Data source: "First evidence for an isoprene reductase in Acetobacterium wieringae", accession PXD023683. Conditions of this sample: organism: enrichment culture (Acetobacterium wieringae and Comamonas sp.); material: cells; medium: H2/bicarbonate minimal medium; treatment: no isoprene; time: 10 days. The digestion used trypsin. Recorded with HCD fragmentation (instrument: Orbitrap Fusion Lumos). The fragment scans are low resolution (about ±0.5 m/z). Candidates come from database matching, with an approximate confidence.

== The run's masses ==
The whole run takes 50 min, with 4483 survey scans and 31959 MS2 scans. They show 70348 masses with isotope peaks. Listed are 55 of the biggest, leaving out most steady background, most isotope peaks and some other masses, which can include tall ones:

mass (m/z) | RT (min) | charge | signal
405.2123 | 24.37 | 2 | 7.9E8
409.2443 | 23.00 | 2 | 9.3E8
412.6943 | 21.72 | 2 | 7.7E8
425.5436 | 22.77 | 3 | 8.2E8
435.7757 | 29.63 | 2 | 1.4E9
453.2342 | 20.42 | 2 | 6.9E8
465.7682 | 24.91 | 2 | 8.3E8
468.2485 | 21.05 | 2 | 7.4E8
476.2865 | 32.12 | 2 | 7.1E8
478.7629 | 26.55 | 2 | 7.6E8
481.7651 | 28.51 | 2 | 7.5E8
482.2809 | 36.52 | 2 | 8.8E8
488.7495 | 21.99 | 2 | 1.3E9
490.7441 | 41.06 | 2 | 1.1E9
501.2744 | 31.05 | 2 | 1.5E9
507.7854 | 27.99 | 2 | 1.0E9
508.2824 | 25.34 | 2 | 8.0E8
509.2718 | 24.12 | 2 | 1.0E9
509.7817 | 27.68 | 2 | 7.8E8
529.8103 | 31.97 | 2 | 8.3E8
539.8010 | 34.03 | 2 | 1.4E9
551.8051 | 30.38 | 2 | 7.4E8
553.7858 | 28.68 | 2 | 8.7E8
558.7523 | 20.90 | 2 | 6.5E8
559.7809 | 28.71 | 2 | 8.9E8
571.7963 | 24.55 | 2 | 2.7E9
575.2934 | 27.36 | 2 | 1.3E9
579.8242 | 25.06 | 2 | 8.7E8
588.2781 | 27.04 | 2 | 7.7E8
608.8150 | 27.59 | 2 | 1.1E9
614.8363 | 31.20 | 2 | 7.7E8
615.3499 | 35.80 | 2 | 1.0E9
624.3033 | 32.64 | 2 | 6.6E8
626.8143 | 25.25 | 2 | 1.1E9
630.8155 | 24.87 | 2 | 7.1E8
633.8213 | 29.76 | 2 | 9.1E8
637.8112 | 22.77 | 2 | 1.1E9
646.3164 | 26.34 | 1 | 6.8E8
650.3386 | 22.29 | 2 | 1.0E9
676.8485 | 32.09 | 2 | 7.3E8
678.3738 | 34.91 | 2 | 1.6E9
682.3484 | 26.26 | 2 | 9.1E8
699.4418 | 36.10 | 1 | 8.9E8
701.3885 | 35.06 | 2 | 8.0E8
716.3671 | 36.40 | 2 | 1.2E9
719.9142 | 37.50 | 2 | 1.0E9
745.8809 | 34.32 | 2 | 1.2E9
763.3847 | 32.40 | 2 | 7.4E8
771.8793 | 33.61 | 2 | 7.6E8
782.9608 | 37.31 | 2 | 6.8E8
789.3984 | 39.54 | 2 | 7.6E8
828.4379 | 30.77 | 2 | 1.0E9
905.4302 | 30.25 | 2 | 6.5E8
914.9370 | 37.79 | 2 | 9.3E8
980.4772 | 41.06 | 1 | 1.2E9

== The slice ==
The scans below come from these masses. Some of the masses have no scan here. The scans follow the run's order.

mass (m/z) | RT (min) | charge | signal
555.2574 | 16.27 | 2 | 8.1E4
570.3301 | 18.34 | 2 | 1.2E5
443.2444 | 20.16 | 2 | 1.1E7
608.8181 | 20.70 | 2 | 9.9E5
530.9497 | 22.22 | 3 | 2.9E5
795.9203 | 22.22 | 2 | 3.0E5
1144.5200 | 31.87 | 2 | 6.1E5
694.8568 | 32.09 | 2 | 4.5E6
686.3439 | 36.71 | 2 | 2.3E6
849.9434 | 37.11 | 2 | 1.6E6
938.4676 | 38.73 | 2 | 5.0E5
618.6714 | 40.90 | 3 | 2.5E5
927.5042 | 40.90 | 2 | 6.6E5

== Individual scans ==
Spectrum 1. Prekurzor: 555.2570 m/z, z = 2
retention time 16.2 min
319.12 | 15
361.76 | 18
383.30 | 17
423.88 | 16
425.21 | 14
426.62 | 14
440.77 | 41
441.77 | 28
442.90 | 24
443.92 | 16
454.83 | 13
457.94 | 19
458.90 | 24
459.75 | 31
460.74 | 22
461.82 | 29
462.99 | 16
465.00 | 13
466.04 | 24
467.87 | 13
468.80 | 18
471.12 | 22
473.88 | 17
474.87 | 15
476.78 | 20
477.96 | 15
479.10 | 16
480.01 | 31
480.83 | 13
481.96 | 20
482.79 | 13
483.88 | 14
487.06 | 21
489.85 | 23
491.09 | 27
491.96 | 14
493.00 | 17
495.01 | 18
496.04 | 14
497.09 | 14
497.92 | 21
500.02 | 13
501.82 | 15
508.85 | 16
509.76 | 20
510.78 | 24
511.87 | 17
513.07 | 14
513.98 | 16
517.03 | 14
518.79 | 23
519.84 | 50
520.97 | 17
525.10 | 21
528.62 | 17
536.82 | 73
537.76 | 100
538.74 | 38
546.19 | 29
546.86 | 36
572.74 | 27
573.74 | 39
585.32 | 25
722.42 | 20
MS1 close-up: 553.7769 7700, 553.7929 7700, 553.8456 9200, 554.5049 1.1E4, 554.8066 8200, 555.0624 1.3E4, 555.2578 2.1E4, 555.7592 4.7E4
Peak annotations: 383.30 [y3 +HAR]; 585.32 [y5 +SD]; 722.42 [y6 +H]; 440.77 [y8++ +SA]; 519.84 [y10++ +GT]; 525.10 [b6]
Putative peptide: AGTSAHSDHAR (prob. 0.99)

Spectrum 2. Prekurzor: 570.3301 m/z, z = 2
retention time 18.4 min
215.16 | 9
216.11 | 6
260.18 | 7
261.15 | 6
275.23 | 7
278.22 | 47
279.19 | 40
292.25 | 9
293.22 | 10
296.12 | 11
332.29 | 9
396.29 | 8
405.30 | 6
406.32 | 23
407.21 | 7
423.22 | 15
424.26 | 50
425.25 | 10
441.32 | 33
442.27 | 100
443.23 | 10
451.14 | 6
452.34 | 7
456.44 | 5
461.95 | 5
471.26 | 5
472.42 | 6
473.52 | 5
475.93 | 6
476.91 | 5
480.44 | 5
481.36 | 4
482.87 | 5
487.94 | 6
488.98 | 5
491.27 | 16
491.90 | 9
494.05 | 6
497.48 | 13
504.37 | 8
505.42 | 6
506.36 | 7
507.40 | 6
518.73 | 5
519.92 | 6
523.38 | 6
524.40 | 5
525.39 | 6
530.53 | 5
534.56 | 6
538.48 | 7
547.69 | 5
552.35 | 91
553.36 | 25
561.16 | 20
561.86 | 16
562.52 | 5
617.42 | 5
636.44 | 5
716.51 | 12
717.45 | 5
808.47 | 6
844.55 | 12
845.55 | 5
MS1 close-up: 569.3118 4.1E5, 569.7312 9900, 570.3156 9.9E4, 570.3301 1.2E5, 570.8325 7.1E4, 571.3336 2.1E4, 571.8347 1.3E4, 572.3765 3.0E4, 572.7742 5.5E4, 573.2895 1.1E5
Peak annotations: 275.23 [y2 +KK]; 332.29 [y3 +G]; 504.37 [y5 +GD]; 617.42 [y6 +L]; 716.51 [y7 +V]; 844.55 [y8 +K]; 491.27 [y9++ +H]; 296.12 [b3 +TGH]; 424.26 [b4 +K]; 523.38 [b5 +V]; 636.44 [b6 +L]; 808.47 [b8 +GD]; 497.48 [b10++ +GK]; 278.22 [b3-H2O]; 406.32 [b4-H2O]; 506.36 [b5-NH3]; 396.29 [a4]; 425.25 [b4 isotope]; 717.45 [y7 isotope]; 845.55 [y8 isotope]
Putative peptide: TGHKVLGDGKK (prob. 0.99)

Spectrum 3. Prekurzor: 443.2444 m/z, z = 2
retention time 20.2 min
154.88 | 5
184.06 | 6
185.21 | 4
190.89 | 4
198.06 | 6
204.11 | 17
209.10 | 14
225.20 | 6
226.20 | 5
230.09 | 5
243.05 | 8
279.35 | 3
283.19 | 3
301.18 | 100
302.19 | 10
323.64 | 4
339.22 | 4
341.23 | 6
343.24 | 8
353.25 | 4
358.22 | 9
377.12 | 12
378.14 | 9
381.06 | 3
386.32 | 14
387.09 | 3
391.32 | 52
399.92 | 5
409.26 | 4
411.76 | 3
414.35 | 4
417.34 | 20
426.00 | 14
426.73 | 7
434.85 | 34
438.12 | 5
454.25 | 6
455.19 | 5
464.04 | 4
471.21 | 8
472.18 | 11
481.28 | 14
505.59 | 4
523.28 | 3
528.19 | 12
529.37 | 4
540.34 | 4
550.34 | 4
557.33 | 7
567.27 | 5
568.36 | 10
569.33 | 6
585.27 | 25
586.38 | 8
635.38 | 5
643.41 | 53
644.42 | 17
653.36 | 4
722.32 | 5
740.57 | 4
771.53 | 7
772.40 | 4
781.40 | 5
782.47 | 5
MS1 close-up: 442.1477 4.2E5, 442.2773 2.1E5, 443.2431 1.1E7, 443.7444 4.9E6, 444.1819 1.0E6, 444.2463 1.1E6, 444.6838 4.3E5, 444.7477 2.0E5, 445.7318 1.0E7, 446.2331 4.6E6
Peak annotations: 204.11 [y2 +GK]; 301.18 [y3 +P]; 414.35 [y4 +I]; 528.19 [y5 +N]; 643.41 [y6 +D]; 386.32 [y7++ +K]; 243.05 [b2 +NK]; 358.22 [b3 +D]; 472.18 [b4 +N]; 585.27 [b5 +I]; 283.19 [y3-H2O]; 225.20 [b2-H2O]; 454.25 [b4-H2O]; 567.27 [b5-H2O]; 722.32 [b7-NH3]; 529.37 [y5 isotope]; 586.38 [b5 isotope]; 644.42 [y6 isotope]
Putative peptide: NKDNIPGK (prob. 0.99)

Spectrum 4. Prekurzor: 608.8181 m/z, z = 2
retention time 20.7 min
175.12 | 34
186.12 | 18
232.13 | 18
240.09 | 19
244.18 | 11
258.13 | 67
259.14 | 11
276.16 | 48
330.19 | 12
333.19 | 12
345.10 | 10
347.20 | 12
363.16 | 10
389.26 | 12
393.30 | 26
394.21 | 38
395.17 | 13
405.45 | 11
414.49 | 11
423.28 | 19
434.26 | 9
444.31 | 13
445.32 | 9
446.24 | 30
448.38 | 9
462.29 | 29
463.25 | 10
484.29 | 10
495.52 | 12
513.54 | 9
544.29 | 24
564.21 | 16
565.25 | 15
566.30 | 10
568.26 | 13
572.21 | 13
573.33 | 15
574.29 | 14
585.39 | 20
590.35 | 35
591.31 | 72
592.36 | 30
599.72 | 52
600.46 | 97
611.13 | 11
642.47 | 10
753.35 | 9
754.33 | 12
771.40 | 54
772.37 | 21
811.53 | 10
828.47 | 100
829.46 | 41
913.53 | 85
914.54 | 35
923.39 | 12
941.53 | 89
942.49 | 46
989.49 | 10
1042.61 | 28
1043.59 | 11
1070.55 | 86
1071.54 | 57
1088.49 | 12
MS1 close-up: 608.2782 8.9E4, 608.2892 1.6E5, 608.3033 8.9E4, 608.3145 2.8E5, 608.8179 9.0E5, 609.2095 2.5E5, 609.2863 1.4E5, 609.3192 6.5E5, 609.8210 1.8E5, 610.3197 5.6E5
Peak annotations: 276.16 [y2 +EK]; 389.26 [y3 +I]; 446.24 [y4 +G]; 989.49 [y10]; 495.52 [y10++]; 484.29 [b5]; 585.39 [b6 +T]; 642.47 [b7 +G]; 771.40 [b8 +E]; 828.47 [b9 +G]; 941.53 [b10 +I]; 1070.55 [b11 +E]; 568.26 [b6-NH3]; 753.35 [b8-H2O]; 754.33 [b8-NH3]; 599.72 [prec-H2O++]; 772.37 [b8 isotope]; 829.46 [b9 isotope]; 942.49 [b10 isotope]; 1071.54 [b11 isotope]
Putative peptide: RAGQATGEGIEK (prob. 0.95)

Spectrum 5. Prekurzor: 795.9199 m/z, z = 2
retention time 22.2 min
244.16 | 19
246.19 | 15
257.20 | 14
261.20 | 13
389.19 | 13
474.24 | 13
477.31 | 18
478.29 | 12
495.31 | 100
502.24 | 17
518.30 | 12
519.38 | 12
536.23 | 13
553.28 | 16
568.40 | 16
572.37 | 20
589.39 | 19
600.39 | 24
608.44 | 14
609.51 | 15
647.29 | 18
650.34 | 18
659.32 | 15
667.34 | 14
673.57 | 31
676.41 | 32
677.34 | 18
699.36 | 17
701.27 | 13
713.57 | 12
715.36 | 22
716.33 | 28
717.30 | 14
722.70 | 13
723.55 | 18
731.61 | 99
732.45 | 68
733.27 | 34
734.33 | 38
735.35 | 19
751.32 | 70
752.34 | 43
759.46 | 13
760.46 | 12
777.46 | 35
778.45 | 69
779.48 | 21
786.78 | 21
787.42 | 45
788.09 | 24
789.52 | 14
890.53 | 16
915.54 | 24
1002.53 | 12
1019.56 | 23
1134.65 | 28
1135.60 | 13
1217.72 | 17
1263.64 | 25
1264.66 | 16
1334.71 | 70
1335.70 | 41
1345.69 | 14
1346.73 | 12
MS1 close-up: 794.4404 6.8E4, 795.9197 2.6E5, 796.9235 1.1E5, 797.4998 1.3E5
Peak annotations: 246.19 [y2 +VK]; 589.39 [y5 +TNQ]; 676.41 [y6 +S]; 789.52 [y7 +L]; 890.53 [y8 +T]; 1019.56 [y9 +E]; 1134.65 [y10 +D]; 1263.64 [y11 +E]; 1334.71 [y12 +A]; 257.20 [b2 +KK]; 572.37 [b5 +AED]; 701.27 [b6 +E]; 915.54 [b8 +TL]; 1002.53 [b9 +S]; 1217.72 [b11 +TN]; 609.51 [b11++]; 1345.69 [b12 +Q]; 673.57 [b12++]; 677.34 [y6 isotope]; 1135.60 [y10 isotope]; 1264.66 [y11 isotope]; 1335.70 [y12 isotope]; 1346.73 [b12 isotope]
Putative peptide: KKAEDETLSTNQVK (prob. 0.99)

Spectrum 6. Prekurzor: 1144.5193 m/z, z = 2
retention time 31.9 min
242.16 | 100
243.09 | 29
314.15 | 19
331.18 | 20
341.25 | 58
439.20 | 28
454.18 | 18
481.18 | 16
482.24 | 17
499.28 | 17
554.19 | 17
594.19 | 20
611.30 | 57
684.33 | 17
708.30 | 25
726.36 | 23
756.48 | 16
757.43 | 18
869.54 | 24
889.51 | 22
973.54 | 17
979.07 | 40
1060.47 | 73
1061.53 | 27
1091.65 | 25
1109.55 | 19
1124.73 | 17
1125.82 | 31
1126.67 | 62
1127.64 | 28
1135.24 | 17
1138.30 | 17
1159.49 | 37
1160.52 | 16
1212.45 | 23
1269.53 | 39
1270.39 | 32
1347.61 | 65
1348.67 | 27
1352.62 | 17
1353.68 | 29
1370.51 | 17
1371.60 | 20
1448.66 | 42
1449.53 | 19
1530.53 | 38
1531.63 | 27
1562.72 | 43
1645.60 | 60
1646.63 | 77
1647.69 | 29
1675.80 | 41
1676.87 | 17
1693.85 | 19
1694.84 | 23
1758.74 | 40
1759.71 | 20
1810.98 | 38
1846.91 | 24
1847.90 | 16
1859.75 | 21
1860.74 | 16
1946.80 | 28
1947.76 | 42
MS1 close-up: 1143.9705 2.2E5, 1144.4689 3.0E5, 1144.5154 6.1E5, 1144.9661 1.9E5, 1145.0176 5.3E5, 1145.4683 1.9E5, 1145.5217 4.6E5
Peak annotations: 439.20 [y3 +YTR]; 554.19 [y4 +D]; 611.30 [y5 +G]; 889.51 [y7 +YN[Deamidated]]; 1060.47 [y9 +GN]; 1159.49 [y10 +V]; 1347.61 [y12 +GM]; 1448.66 [y13 +T]; 1562.72 [y14 +N]; 1675.80 [y15 +L]; 1846.91 [y17 +GN]; 314.15 [b3 +ELA]; 499.28 [b5 +QG]; 594.19 [y5-NH3]; 979.07 [y18-H2O++]; 481.18 [b5-H2O]; 482.24 [b5-NH3]; 708.30 [y6-H2O or b7-H2O]; 726.36 [y6 or b7]; 1061.53 [y9 isotope]; 1160.52 [y10 isotope]; 1348.67 [y12 isotope]; 1449.53 [y13 isotope]; 1676.87 [y15 isotope]; 1847.90 [y17 isotope]
Putative peptide: ELAQGNLNTGMVGNYN[Deamidated]GDYTR (prob. 0.95)

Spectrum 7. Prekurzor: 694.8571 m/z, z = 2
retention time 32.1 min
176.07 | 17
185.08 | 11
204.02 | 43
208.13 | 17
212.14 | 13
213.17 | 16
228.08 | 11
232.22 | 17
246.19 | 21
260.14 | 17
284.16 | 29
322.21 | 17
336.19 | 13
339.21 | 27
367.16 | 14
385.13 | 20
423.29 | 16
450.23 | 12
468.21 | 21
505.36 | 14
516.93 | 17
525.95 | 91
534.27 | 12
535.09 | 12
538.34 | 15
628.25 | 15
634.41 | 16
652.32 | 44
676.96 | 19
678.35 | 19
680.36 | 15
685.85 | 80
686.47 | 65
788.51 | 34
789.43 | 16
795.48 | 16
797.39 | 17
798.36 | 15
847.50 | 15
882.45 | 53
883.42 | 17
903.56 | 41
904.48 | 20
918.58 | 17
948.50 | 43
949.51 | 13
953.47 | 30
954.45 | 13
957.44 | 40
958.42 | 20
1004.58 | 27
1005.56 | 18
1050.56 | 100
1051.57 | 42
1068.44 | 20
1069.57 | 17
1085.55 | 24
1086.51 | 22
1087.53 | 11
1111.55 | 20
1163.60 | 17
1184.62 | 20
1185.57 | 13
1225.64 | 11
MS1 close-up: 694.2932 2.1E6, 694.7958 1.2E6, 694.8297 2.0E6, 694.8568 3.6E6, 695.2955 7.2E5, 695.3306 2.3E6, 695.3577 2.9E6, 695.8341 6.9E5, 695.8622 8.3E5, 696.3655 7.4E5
Peak annotations: 260.14 [y2 +LK]; 423.29 [y3 +Y]; 538.34 [y4 +D]; 680.36 [y6 +AA]; 795.48 [y7 +D]; 882.45 [y8 +S]; 953.47 [y9 +A]; 1050.56 [y10 +P]; 525.95 [y10++]; 1163.60 [y11 +I]; 339.21 [b3 +QPI]; 208.13 [b2-H2O]; 322.21 [b3-NH3]; 948.50 [b10-H2O]; 1111.55 [b11-H2O]; 1225.64 [b12-NH3]; 685.85 [prec-H2O++]; 883.42 [y8 isotope]; 949.51 [b10-H2O isotope]; 954.45 [y9 isotope]; 1051.57 [y10 isotope]
Putative peptide: QPIPASDAADYLK (prob. 0.99)

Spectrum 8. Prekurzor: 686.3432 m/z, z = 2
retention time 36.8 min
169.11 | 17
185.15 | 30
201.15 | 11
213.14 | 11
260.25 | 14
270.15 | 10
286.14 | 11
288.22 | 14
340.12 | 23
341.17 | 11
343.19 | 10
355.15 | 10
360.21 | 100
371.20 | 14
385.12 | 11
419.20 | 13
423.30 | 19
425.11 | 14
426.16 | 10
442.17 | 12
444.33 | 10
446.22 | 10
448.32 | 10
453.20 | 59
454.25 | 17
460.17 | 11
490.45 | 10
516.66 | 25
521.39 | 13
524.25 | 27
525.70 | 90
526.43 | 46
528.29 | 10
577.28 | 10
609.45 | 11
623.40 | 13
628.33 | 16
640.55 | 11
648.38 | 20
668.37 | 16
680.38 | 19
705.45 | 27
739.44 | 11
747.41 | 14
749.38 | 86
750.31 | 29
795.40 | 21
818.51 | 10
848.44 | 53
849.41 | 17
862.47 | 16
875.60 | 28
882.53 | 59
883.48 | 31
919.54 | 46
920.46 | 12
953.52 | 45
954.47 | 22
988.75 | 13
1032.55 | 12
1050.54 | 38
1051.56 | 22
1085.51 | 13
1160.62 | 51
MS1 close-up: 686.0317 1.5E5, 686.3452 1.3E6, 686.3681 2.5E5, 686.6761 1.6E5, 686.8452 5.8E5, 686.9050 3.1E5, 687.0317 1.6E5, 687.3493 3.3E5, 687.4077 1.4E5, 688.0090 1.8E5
Against scan 7, the neutral mass is about 17.03 Da lighter. Recurring here: scan 7's y2, y3, y6, y7, y8, y9, y10 and y10++.
Peak annotations: 260.25 [y2 +LK]; 423.30 [y3 +Y]; 609.45 [y5 +AD]; 680.38 [y6 +A]; 795.40 [y7 +D]; 882.53 [y8 +S]; 953.52 [y9 +A]; 1050.54 [y10 +P]; 525.70 [y10++]; 419.20 [b4]; 577.28 [b6 +AS]; 1032.55 [y10-H2O]; 883.48 [y8 isotope]; 954.47 [y9 isotope]; 1051.56 [y10 isotope]
Putative peptide: [Gln->pyro-Glu]-QPIPASDAADYLK (prob. 0.99)

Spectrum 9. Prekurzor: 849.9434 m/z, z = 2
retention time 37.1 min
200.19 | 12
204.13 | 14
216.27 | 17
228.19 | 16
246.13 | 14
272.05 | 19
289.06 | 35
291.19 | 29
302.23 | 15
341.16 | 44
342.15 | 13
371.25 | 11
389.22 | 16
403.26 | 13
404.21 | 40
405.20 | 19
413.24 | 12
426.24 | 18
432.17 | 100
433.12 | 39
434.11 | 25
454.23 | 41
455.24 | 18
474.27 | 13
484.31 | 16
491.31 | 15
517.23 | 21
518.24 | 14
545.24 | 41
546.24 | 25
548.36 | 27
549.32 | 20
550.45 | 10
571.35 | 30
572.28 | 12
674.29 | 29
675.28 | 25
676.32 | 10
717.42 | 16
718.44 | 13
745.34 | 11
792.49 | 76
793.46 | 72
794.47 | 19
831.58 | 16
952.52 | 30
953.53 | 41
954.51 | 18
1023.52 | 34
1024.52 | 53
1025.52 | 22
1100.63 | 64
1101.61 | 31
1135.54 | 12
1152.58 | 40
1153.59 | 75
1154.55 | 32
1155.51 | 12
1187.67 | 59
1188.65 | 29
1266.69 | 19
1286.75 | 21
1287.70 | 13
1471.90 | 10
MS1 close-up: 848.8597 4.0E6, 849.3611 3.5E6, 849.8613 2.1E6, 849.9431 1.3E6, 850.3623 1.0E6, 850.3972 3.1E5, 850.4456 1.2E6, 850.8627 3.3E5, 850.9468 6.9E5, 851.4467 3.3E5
Peak annotations: 474.27 [y4]; 571.35 [y5 +P]; 831.58 [y7 +FI]; 1100.63 [y10 +PGD]; 1187.67 [y11 +S]; 1286.75 [y12 +V]; 1471.90 [y14 +GQ]; 228.19 [b2 +NL]; 413.24 [b4 +GQ]; 200.19 [a2]; 484.31 [a5]; 572.28 [y5 isotope]; 1101.61 [y10 isotope]; 1188.65 [y11 isotope]; 1287.70 [y12 isotope]
Putative peptide: NLGQVSPGDFIPVAER (prob. 0.90)

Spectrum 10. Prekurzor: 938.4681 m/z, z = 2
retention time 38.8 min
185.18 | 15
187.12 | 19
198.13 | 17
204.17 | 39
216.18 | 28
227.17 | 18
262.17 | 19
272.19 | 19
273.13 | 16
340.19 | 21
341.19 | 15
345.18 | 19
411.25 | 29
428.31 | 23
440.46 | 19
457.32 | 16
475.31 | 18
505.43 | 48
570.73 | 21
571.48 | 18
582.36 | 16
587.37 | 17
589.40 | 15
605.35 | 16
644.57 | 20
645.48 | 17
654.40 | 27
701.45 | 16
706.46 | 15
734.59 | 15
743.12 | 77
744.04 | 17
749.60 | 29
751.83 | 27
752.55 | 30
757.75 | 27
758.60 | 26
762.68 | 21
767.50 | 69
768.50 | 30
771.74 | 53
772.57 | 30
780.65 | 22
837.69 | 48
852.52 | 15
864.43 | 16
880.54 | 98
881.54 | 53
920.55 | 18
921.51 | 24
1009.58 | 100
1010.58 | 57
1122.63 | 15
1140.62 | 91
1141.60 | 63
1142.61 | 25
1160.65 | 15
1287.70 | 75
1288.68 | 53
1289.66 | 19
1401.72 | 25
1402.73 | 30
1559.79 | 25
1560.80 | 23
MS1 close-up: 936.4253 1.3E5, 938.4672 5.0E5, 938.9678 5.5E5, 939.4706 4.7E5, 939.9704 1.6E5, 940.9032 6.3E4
Peak annotations: 204.17 [y2 +AN]; 475.31 [y5 +TGL]; 589.40 [y6 +N]; 428.31 [b4]; 654.40 [b6 +PE]; 767.50 [b7 +L]; 880.54 [b8 +I]; 1009.58 [b9 +E]; 505.43 [b9++]; 1140.62 [b10 +M]; 1287.70 [b11 +F]; 644.57 [b11++]; 1401.72 [b12 +N]; 701.45 [b12++]; 1559.79 [b14 +TG]; 780.65 [b14++]; 187.12 [y2-NH3]; 457.32 [y5-H2O]; 411.25 [b4-NH3]; 1122.63 [b10-H2O]; 852.52 [a8]; 768.50 [b7 isotope]; 881.54 [b8 isotope]; 1010.58 [b9 isotope]; 1141.60 [b10 isotope]; 1288.68 [b11 isotope]; 1560.80 [b14 isotope]
Putative peptide: KGQNPELIEMFNTGLAN (prob. 0.99)

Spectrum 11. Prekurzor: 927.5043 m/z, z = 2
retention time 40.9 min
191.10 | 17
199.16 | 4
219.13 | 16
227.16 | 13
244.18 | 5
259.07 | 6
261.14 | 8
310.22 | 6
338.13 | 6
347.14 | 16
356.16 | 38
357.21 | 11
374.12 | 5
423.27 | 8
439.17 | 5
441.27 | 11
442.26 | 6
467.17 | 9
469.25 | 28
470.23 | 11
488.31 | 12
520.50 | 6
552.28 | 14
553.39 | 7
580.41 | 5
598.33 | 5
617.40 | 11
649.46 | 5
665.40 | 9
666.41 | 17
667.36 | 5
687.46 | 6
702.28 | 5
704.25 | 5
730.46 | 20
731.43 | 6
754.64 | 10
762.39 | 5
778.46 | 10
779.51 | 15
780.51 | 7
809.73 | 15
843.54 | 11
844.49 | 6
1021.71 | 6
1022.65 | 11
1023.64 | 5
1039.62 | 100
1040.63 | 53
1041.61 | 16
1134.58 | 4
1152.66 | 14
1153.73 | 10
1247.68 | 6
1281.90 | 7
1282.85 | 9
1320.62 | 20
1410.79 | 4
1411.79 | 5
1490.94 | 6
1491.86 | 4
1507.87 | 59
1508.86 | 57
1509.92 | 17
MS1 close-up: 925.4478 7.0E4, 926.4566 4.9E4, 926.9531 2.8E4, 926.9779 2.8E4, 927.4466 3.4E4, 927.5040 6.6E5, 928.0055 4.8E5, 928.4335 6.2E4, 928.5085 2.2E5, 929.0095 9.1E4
Peak annotations: 261.14 [y2 +NK]; 374.12 [y3 +I]; 488.31 [y4 +N]; 617.40 [y5 +E]; 730.46 [y6 +L]; 843.54 [y7 +I]; 1039.62 [y9 +PV]; 520.50 [y9++]; 1152.66 [y10 +I]; 1281.90 [y11 +E]; 1410.79 [y12 +E]; 1507.87 [y13 +P]; 754.64 [y13++]; 219.13 [b2 +FA]; 347.14 [b3 +Q]; 702.28 [b6 +PEE]; 244.18 [y2-NH3]; 356.16 [y3-H2O]; 1021.71 [y9-H2O]; 1022.65 [y9-NH3]; 1490.94 [y13-NH3]; 191.10 [a2]; 731.43 [y6 isotope]; 844.49 [y7 isotope]; 1023.64 [y9-NH3 isotope]; 1040.63 [y9 isotope]; 1153.73 [y10 isotope]; 1411.79 [y12 isotope]; 1491.86 [y13-NH3 isotope]; 1508.86 [y13 isotope]
Putative peptide: FAQPEEIPVILENINK (prob. 0.99)

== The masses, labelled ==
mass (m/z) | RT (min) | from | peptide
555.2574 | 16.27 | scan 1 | AGTSAHSDHAR
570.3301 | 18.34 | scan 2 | TGHKVLGDGKK
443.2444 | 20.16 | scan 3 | NKDNIPGK
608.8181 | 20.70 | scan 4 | RAGQATGEGIEK
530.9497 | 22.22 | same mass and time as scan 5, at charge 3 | KKAEDETLSTNQVK
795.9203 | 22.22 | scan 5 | KKAEDETLSTNQVK
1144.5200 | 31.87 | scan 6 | ELAQGNLNTGMVGNYN[Deamidated]GDYTR
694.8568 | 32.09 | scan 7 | QPIPASDAADYLK
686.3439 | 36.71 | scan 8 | [Gln->pyro-Glu]-QPIPASDAADYLK
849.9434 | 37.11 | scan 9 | NLGQVSPGDFIPVAER
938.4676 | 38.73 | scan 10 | KGQNPELIEMFNTGLAN
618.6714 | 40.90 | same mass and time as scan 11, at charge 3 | FAQPEEIPVILENINK
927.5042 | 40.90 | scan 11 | FAQPEEIPVILENINK